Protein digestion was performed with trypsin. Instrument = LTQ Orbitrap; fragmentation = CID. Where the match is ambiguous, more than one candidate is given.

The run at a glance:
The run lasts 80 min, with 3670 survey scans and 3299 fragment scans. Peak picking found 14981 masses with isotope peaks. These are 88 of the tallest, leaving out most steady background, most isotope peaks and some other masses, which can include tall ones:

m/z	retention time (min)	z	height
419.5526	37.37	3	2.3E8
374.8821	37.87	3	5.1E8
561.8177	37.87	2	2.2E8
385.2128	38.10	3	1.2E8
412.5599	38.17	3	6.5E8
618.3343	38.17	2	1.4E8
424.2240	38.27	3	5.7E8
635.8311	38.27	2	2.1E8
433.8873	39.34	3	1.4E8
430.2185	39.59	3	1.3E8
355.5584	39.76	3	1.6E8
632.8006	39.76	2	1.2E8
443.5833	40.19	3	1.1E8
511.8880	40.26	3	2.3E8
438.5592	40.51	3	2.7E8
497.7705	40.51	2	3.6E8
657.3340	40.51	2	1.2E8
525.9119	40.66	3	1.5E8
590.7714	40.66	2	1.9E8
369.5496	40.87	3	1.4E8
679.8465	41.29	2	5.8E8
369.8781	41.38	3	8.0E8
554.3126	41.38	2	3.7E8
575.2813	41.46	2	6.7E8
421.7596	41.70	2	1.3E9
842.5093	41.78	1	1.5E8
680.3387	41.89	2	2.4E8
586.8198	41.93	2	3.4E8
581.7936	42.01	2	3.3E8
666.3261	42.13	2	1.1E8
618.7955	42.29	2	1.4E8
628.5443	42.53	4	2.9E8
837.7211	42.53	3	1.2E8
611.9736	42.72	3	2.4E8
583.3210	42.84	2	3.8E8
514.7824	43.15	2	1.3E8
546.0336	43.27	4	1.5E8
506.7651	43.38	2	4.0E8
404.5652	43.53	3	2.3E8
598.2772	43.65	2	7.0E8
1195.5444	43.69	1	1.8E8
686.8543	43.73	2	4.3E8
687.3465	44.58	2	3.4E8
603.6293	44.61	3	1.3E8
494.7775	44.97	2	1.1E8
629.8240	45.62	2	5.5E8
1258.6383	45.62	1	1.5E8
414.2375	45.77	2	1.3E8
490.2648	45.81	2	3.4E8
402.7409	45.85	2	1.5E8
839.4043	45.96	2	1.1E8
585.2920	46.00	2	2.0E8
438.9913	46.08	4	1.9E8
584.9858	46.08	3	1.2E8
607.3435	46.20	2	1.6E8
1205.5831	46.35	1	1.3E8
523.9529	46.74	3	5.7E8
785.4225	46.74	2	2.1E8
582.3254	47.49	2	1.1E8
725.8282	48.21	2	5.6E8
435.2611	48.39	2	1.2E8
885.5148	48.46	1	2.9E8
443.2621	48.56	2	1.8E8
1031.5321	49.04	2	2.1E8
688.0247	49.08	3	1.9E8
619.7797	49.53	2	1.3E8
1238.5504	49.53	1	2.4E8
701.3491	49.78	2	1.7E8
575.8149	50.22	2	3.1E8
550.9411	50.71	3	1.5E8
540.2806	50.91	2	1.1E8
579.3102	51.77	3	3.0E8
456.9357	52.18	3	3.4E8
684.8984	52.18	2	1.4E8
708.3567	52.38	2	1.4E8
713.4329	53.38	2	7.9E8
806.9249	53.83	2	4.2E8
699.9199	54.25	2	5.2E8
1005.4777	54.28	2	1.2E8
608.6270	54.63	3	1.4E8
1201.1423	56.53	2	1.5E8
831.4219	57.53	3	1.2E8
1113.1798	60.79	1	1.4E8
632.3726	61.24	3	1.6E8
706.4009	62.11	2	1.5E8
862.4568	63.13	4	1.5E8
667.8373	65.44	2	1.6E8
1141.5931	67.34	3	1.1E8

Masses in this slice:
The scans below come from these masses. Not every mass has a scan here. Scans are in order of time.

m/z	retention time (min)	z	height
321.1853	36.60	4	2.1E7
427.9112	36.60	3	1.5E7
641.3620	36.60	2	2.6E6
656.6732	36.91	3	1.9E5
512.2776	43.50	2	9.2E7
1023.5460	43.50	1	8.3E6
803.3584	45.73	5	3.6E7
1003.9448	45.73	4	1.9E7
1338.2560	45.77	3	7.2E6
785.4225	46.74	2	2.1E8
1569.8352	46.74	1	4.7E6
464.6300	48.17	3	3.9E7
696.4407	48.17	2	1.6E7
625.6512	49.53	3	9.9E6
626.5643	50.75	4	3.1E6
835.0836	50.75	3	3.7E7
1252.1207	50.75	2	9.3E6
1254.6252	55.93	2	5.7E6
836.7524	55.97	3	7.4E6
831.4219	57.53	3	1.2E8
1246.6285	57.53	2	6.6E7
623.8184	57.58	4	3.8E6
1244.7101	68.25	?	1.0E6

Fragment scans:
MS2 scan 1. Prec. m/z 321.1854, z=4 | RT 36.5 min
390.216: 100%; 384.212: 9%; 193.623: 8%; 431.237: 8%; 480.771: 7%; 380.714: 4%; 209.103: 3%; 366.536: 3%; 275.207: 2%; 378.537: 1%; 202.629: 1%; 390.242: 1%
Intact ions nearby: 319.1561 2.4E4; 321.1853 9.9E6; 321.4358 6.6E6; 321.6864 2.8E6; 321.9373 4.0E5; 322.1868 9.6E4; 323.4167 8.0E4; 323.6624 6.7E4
Peak annotations:
275.21 y2 +KK
202.63 y3^2 +E
380.71 y6^2 +LNE
431.24 y7^2 +T
480.77 y8^2 +V
366.54 y9^3 +H
390.22 y10^3 +A
193.62 y3-H2O^2
209.10 int. AH
Sequences that fit:
#1 IAHVTLNEEKK - confident, 99%

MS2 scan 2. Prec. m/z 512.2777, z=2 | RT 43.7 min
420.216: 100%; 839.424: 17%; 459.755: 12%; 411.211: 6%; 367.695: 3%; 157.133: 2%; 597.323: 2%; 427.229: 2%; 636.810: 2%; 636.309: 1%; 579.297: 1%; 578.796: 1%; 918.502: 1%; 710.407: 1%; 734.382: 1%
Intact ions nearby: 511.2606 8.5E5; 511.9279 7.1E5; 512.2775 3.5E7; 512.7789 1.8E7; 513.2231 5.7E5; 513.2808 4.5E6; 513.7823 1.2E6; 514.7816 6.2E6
Peak annotations:
427.23 y4
839.42 y8
420.22 y8^2
597.32 b6
710.41 b7 +L
918.50 b9 +AH
459.76 b9^2
411.21 y8-H2O^2
157.13 a2
Sequences that fit:
#1 AIPSEVLAHS - fairly confident, 85%

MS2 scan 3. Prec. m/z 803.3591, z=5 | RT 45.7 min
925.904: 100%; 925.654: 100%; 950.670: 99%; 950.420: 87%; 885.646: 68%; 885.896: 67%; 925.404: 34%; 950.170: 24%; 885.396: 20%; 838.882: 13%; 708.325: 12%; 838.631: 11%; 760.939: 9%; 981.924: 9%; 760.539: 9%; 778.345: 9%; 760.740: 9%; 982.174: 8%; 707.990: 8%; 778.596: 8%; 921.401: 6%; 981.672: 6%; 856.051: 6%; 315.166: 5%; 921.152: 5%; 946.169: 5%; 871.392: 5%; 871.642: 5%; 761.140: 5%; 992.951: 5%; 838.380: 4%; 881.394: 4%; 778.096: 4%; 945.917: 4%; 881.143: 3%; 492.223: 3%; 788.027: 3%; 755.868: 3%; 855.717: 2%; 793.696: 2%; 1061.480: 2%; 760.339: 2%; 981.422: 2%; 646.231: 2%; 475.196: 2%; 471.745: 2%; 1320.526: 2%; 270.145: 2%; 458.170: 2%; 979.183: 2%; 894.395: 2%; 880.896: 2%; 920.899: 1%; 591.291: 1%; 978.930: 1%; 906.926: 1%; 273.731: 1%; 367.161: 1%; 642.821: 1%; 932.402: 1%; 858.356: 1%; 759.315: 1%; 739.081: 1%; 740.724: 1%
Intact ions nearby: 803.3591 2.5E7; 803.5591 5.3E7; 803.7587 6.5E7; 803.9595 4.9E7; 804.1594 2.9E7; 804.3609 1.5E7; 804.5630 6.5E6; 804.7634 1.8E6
Peak annotations:
492.22 y4
591.29 y5 +V
471.75 y8^2 +HTL
642.82 y11^2 +QVD
755.87 y13^2 +PE
906.93 y16^2 +SSQ
992.95 y18^2 +GD
1061.48 y19^2 +H
707.99 y19^3
793.70 y21^3 +WA
855.72 y23^3 +AD
932.40 y25^3 +DD
315.17 b3 +TNV
475.20 b4 +C[Carbamidomethyl]
760.34 b14^2
458.17 b4-NH3
646.23 b6-NH3
759.32 b7-NH3
708.33 y19^3 M+1
856.05 y23^3 M+1
Sequences that fit:
#1 TNVC[Carbamidomethyl]GMIQGTRDDADWAHGDSSQPEQVDHTLVGQC[Carbamidomethyl]K - fairly confident, 90%

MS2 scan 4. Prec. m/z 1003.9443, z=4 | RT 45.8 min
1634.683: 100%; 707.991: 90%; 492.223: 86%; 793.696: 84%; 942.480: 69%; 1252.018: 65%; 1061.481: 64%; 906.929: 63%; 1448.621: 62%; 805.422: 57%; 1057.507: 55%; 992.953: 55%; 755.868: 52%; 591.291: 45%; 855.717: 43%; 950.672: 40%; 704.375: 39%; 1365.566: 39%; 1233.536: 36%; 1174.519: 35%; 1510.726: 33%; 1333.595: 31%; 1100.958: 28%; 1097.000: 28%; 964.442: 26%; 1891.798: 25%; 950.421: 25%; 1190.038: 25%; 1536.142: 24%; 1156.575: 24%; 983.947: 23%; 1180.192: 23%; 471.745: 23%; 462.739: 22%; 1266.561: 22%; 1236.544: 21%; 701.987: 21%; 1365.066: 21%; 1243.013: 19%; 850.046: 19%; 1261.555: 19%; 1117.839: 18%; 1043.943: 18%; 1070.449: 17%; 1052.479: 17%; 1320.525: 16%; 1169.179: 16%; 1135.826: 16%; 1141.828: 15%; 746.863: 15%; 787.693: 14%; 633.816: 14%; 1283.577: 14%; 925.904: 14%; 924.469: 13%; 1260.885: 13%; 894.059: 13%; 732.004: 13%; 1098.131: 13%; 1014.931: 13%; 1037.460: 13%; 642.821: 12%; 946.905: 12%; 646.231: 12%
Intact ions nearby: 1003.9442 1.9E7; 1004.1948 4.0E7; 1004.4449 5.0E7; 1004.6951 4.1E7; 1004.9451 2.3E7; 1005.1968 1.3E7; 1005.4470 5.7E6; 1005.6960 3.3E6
The same neutral mass as scan 3, in a different charge state and at about the same time. Shared peaks include that scan's y11^2, y13^2, y16^2, y18^2, y19^2, y19^3, y21^3 and y23^3.
Peak annotations:
492.22 y4
591.29 y5 +V
704.38 y6 +L
805.42 y7 +T
942.48 y8 +H
471.75 y8^2
1057.51 y9 +D
1156.58 y10 +V
642.82 y11^2 +Q
1510.73 y13 +PE
755.87 y13^2
906.93 y16^2 +SSQ
964.44 y17^2 +D
992.95 y18^2 +G
1061.48 y19^2 +H
707.99 y19^3
1097.00 y20^2 +A
1190.04 y21^2 +W
793.70 y21^3
855.72 y23^3 +AD
894.06 y24^3 +D
1180.19 y32^3
1233.54 y33^3 +C[Carbamidomethyl]
1266.56 y34^3 +V
1333.60 b12
1448.62 b13 +D
1634.68 b15 +AD
1891.80 b17 +WA
1014.93 b18^2 +H
1100.96 b20^2 +GD
1252.02 b23^2 +SSQ
1365.07 b25^2 +PE
1536.14 b28^2 +QVD
1174.52 b32^3
924.47 y8-H2O
462.74 y8-H2O^2
633.82 y11-H2O^2
746.86 y13-H2O^2
983.95 y18-H2O^2
1052.48 y19-H2O^2
646.23 b6-NH3
1243.01 b23-H2O^2
1365.57 b25^2 M+1
Sequences that fit:
#1 TNVC[Carbamidomethyl]GMIQGTRDDADWAHGDSSQPEQVDHTLVGQC[Carbamidomethyl]K - confident, 99%

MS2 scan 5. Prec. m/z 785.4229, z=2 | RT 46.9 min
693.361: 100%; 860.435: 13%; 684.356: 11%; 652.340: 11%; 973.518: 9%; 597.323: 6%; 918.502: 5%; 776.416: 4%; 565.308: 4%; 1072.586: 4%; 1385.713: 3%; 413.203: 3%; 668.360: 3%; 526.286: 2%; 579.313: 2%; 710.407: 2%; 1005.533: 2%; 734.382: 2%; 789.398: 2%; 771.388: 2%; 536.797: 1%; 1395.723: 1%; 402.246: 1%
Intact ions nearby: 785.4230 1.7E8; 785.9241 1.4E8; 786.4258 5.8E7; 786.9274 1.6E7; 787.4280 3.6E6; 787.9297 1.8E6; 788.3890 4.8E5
Compared with scan 2, the neutral mass is about 546.29 Da heavier. Recurring here: scan 2's b6, b7 and b9. Moved by the same mass, divided by the ion's charge: scan 2's y4 to 973.52 (y8 here), y8 to 1385.71 (y12 here), y8^2 to 693.36 (y12^2 here).
Peak annotations:
402.25 y3 +NLR
565.31 y4 +Y
652.34 y5 +S
789.40 y6 +H
860.44 y7 +A
973.52 y8 +L
1072.59 y9 +V
536.80 y9^2
1385.71 y12 +PSE
693.36 y12^2
597.32 b6
710.41 b7 +L
918.50 b9 +AH
1005.53 b10 +S
1395.72 b13 +YNL
771.39 y6-H2O
684.36 y12-H2O^2
579.31 b6-H2O
776.42 parent-H2O^2
413.20 int. PSEV
526.29 int. PSEVL
Sequences that fit:
#1 AIPSEVLAHSYNLR - confident, 99%

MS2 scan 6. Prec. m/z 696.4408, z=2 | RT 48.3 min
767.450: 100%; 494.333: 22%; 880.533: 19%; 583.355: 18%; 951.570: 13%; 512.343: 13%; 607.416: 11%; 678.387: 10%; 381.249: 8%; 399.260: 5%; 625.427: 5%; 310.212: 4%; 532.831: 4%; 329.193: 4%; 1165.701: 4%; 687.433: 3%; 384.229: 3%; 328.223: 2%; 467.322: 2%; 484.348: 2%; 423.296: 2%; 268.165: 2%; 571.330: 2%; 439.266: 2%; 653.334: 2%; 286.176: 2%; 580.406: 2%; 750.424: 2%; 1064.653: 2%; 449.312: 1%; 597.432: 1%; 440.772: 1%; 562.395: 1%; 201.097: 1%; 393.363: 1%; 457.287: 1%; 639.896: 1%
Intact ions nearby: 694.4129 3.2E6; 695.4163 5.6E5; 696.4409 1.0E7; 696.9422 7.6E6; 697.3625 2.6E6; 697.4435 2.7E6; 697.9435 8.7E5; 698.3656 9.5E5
Peak annotations:
329.19 y3 +PGR
457.29 y4 +K
571.33 y5 +N
767.45 y7 +PV
384.23 y7^2
880.53 y8 +I
440.77 y8^2
951.57 y9 +A
1064.65 y10 +L
532.83 y10^2
1165.70 y11 +T
583.36 y11^2
639.90 y12^2 +I
328.22 b3 +LIT
512.34 b5 +LA
625.43 b6 +I
750.42 y7-NH3
310.21 b3-H2O
423.30 b4-H2O
494.33 b5-H2O
607.42 b6-H2O
484.35 a5
597.43 a6
687.43 parent-H2O^2
268.17 int. TLA-H2O
286.18 int. TLA
381.25 int. AIPV
399.26 int. ITLA
439.27 int. PVNK
Sequences that fit:
#1 LITLAIPVNKPGR - confident, 99%

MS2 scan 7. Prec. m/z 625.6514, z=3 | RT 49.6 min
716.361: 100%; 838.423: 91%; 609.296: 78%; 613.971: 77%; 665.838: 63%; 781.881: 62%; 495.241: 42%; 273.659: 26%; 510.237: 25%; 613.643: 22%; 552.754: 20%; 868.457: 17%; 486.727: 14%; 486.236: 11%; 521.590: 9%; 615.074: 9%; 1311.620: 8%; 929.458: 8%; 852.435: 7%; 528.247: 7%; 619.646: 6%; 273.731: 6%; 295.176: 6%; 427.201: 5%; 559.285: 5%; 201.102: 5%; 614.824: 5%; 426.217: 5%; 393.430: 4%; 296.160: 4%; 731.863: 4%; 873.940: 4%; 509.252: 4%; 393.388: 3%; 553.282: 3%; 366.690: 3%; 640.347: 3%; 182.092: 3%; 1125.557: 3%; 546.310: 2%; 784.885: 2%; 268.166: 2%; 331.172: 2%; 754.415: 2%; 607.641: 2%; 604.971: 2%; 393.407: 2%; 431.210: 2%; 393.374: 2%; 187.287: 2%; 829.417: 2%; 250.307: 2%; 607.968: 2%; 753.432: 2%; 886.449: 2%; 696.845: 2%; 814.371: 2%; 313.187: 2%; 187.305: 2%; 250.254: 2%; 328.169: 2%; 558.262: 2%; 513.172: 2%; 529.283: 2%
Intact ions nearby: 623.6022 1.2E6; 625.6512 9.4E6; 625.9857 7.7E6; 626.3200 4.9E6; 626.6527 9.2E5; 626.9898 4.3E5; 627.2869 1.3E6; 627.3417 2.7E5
Peak annotations:
546.31 y4
273.66 y4^2
331.17 y5^2 +D
366.69 y6^2 +A
431.21 y7^2 +E
495.24 y8^2 +Q
552.75 y9^2 +D
609.30 y10^2 +L
665.84 y11^2 +I
716.36 y12^2 +T
781.88 y13^2 +M
521.59 y13^3
838.42 y14^2 +I
559.29 y14^3
873.94 y15^2 +A
313.19 b3 +QAI
529.28 y4-NH3
486.24 y8-H2O^2
486.73 y8-NH3^2
829.42 y14-H2O^2
182.09 b2-H2O
295.18 b3-H2O
296.16 b3-NH3
426.22 b4-H2O
427.20 b4-NH3
528.25 b5-NH3
640.35 b6-H2O
753.43 b7-H2O
754.42 b7-NH3
868.46 b8-H2O
1125.56 b10-H2O
1311.62 b12-H2O
784.89 b14-H2O^2
619.65 parent-H2O^3
Sequences that fit:
#1 QAIMTILDQEADTRNR - confident, 99%

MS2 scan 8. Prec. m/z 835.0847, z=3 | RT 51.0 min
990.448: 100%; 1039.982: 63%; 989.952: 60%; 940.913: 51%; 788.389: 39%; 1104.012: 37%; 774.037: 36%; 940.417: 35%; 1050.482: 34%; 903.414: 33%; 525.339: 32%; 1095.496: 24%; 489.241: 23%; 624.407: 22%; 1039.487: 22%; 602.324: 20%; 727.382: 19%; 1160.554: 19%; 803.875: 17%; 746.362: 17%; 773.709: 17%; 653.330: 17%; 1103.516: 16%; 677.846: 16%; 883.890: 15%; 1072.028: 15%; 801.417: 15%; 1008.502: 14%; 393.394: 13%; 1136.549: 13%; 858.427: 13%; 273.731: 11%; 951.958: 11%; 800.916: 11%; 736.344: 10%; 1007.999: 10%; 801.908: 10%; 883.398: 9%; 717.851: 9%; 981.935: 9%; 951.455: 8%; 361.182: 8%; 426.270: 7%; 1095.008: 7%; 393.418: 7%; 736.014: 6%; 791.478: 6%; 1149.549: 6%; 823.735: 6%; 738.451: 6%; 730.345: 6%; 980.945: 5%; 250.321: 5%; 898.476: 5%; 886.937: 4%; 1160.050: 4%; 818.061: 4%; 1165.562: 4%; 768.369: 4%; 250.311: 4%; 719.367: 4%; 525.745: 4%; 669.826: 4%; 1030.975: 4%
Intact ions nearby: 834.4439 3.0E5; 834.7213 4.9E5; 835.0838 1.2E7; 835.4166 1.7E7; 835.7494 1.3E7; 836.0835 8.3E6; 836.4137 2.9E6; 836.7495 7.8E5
Peak annotations:
361.18 y3 +EGR
489.24 y4 +Q
602.32 y5 +L
788.39 y7 +GE
903.41 y8 +D
1050.48 y9 +F
525.75 y9^2
1149.55 y10 +V
653.33 y11^2 +R
717.85 y12^2 +E
746.36 y13^2 +G
883.40 y15^2 +C[Carbamidomethyl]N
940.42 y16^2 +N
989.95 y17^2 +V
1039.49 y18^2 +V
1103.52 y19^2 +Q
736.01 y19^3
1160.05 y20^2 +I
773.71 y20^3
426.27 b4
525.34 b5 +V
624.41 b6 +V
738.45 b7 +N
898.48 b8 +C[Carbamidomethyl]
677.85 b12^2
727.38 b13^2 +V
800.92 b14^2 +F
858.43 b15^2 +D
886.94 b16^2 +G
951.46 b17^2 +E
1008.00 b18^2 +L
1072.03 b19^2 +Q
1136.55 b20^2 +E
980.95 y17-H2O^2
1030.98 y18-NH3^2
1095.01 y19-NH3^2
736.34 y19^3 M+1
774.04 y20^3 M+1
801.42 b14^2 M+1
940.91 y16^2 M+1
951.96 b17^2 M+1
990.45 y17^2 M+1
1008.50 b18^2 M+1
1104.01 y19^2 M+1
Sequences that fit:
#1 ALIQVVNC[Carbamidomethyl]NGERVFDGELQEGR - confident, 99%

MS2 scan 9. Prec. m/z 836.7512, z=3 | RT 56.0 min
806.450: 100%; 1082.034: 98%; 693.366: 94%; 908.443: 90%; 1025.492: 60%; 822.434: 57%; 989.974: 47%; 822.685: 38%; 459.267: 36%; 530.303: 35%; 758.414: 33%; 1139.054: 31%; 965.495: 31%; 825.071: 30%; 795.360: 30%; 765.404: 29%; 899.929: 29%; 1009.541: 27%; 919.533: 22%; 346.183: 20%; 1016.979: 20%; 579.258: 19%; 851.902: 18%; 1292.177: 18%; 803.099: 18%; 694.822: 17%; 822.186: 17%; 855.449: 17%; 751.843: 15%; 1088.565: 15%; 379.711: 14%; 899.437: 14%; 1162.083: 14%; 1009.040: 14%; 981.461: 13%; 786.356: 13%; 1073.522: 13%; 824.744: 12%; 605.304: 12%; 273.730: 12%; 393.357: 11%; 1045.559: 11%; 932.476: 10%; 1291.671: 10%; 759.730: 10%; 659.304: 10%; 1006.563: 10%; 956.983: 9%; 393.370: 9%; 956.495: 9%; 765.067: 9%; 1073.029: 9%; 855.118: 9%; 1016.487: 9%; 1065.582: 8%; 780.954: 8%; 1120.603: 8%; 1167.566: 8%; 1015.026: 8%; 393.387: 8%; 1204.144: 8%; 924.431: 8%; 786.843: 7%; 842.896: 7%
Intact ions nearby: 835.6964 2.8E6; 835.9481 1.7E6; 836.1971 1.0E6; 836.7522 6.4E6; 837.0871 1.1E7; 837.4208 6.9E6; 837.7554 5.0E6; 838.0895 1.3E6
Peak annotations:
346.18 y3 +NGR
459.27 y4 +L
530.30 y5 +A
693.37 y6 +Y
806.45 y7 +I
919.53 y8 +I
1006.56 y9 +S
1120.60 y10 +N
965.50 y17^2
1015.03 y18^2 +V
1088.57 y19^2 +F
1162.08 y20^2 +M[Oxidation]
579.26 b5
659.30 b11^2
694.82 b12^2 +A
751.84 b13^2 +N
795.36 b14^2 +S
851.90 b15^2 +I
908.44 b16^2 +I
989.97 b17^2 +Y
1025.49 b18^2 +A
1082.03 b19^2 +L
1139.05 b20^2 +N
1167.57 b21^2 +G
956.50 y17-H2O^2
956.98 y17-NH3^2
786.36 b14-H2O^2
786.84 b14-NH3^2
842.90 b15-H2O^2
899.44 b16-H2O^2
899.93 b16-NH3^2
981.46 b17-NH3^2
1016.49 b18-H2O^2
1016.98 b18-NH3^2
1073.03 b19-H2O^2
1073.52 b19-NH3^2
Sequences that fit:
#1 NAM[Oxidation]FVPHYNLNANSIIYALNGR - confident, 99%

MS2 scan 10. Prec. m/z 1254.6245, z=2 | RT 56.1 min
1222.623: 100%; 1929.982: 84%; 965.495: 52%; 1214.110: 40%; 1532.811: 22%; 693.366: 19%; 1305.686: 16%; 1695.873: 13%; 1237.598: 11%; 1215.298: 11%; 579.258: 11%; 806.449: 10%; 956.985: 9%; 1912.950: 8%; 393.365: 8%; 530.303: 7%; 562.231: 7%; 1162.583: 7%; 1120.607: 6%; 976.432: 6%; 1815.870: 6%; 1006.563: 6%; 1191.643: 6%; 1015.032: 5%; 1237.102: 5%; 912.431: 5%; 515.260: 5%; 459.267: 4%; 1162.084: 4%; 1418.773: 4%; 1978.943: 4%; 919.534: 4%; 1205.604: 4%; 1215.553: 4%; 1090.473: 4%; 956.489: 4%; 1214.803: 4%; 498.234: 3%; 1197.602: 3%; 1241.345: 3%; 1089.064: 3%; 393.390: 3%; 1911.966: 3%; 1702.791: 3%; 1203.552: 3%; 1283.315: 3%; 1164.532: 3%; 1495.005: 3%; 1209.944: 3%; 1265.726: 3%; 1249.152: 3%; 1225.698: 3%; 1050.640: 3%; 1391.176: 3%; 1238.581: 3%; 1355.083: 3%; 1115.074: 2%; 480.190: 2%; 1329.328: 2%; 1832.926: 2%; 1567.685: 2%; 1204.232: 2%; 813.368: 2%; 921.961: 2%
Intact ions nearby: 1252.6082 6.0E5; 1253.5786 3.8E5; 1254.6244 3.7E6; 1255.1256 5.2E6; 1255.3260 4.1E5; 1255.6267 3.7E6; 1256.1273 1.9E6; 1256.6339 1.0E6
The same neutral mass as scan 9, in a different charge state and at about the same time. Recurring here: that scan's y6, y7, y8, y9, y10, y17^2, y18^2 and y20^2.
Peak annotations:
459.27 y4
530.30 y5 +A
693.37 y6 +Y
806.45 y7 +I
919.53 y8 +I
1006.56 y9 +S
1120.61 y10 +N
1191.64 y11 +A
1305.69 y12 +N
1418.77 y13 +L
1532.81 y14 +N
1695.87 y15 +Y
1832.93 y16 +H
1929.98 y17 +P
965.50 y17^2
1015.03 y18^2 +V
1162.08 y20^2 +M[Oxidation]F
1197.60 y21^2 +A
480.19 b4
579.26 b5 +V
813.37 b7 +PH
976.43 b8 +Y
1090.47 b9 +N
1203.55 b10 +L
1702.79 b15
1815.87 b16 +I
1978.94 b17 +Y
1911.97 y17-H2O
1912.95 y17-NH3
956.49 y17-H2O^2
956.99 y17-NH3^2
515.26 b5-CH4SO
562.23 b5-NH3
912.43 b8-CH4SO
1222.62 parent-CH4SO^2
1162.58 y20^2 M+1
Sequences that fit:
#1 NAM[Oxidation]FVPHYNLNANSIIYALNGR - confident, 99%

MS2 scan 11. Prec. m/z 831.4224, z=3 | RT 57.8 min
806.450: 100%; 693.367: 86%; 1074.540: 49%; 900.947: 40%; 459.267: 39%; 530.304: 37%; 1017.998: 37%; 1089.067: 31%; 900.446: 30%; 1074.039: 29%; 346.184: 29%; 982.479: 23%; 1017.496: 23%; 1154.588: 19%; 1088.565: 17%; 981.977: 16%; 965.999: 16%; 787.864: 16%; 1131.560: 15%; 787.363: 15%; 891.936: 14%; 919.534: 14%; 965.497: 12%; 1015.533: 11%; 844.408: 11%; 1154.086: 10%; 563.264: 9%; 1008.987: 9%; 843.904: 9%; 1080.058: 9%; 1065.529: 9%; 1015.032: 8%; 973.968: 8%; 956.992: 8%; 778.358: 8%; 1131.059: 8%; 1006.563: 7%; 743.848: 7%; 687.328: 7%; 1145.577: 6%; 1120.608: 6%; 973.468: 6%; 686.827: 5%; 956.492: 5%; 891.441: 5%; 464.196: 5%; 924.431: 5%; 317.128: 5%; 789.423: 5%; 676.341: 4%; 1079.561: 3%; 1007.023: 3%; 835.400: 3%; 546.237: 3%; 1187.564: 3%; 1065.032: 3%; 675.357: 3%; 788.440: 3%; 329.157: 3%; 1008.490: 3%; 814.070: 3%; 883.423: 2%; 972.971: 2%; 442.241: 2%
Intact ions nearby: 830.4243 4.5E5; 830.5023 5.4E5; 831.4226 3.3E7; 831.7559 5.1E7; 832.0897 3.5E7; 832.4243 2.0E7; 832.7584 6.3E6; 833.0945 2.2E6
Compared with scan 9, the neutral mass is about 15.99 Da lighter. The peaks in common include that scan's y6, y7, y8, y9, y10, y17^2, y18^2 and y19^2. Moved by the same mass, divided by the ion's charge: scan 9's b5 to 563.26, b12^2 to 686.83, b13^2 to 743.85, b14^2 to 787.36, b15^2 to 843.90.
Peak annotations:
346.18 y3 +NGR
459.27 y4 +L
530.30 y5 +A
693.37 y6 +Y
806.45 y7 +I
919.53 y8 +I
1006.56 y9 +S
1120.61 y10 +N
965.50 y17^2
1015.03 y18^2 +V
1088.57 y19^2 +F
1154.09 y20^2 +M
317.13 b3 +NAM
464.20 b4 +F
563.26 b5 +V
1187.56 b10
686.83 b12^2 +NA
743.85 b13^2 +N
787.36 b14^2 +S
843.90 b15^2 +I
900.45 b16^2 +I
981.98 b17^2 +Y
1017.50 b18^2 +A
1074.04 b19^2 +L
1131.06 b20^2 +N
329.16 y3-NH3
442.24 y4-NH3
676.34 y6-NH3
789.42 y7-NH3
956.49 y17-H2O^2
956.99 y17-NH3^2
1079.56 y19-H2O^2
1080.06 y19-NH3^2
1145.58 y20-NH3^2
546.24 b5-NH3
778.36 b14-H2O^2
835.40 b15-NH3^2
891.44 b16-H2O^2
891.94 b16-NH3^2
972.97 b17-H2O^2
973.47 b17-NH3^2
1008.49 b18-H2O^2
1008.99 b18-NH3^2
1065.03 b19-H2O^2
1065.53 b19-NH3^2
687.33 b12^2 M+1
787.86 b14^2 M+1
844.41 b15^2 M+1
900.95 b16^2 M+1
966.00 y17^2 M+1
973.97 b17-NH3^2 M+1
982.48 b17^2 M+1
1015.53 y18^2 M+1
1018.00 b18^2 M+1
1074.54 b19^2 M+1
1089.07 y19^2 M+1
1131.56 b20^2 M+1
1154.59 y20^2 M+1
Sequences that fit:
#1 NAMFVPHYNLNANSIIYALNGR - confident, 99%

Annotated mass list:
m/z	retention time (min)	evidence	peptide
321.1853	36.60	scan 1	IAHVTLNEEKK
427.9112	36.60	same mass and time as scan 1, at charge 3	IAHVTLNEEKK
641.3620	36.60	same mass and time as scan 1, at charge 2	IAHVTLNEEKK
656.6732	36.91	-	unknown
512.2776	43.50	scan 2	AIPSEVLAHS
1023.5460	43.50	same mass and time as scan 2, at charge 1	AIPSEVLAHS
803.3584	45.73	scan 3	TNVC[Carbamidomethyl]GMIQGTRDDADWAHGDSSQPEQVDHTLVGQC[Carbamidomethyl]K
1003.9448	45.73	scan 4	TNVC[Carbamidomethyl]GMIQGTRDDADWAHGDSSQPEQVDHTLVGQC[Carbamidomethyl]K
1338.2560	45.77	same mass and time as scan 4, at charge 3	TNVC[Carbamidomethyl]GMIQGTRDDADWAHGDSSQPEQVDHTLVGQC[Carbamidomethyl]K
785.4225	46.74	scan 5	AIPSEVLAHSYNLR
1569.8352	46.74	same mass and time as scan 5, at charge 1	AIPSEVLAHSYNLR
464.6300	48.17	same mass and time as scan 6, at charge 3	LITLAIPVNKPGR
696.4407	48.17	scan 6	LITLAIPVNKPGR
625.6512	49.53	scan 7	QAIMTILDQEADTRNR
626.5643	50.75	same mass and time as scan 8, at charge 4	ALIQVVNC[Carbamidomethyl]NGERVFDGELQEGR
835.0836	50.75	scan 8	ALIQVVNC[Carbamidomethyl]NGERVFDGELQEGR
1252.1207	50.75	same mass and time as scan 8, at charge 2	ALIQVVNC[Carbamidomethyl]NGERVFDGELQEGR
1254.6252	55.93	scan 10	NAM[Oxidation]FVPHYNLNANSIIYALNGR
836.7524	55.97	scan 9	NAM[Oxidation]FVPHYNLNANSIIYALNGR
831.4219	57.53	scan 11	NAMFVPHYNLNANSIIYALNGR
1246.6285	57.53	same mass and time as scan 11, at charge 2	NAMFVPHYNLNANSIIYALNGR
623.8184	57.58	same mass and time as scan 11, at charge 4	NAMFVPHYNLNANSIIYALNGR
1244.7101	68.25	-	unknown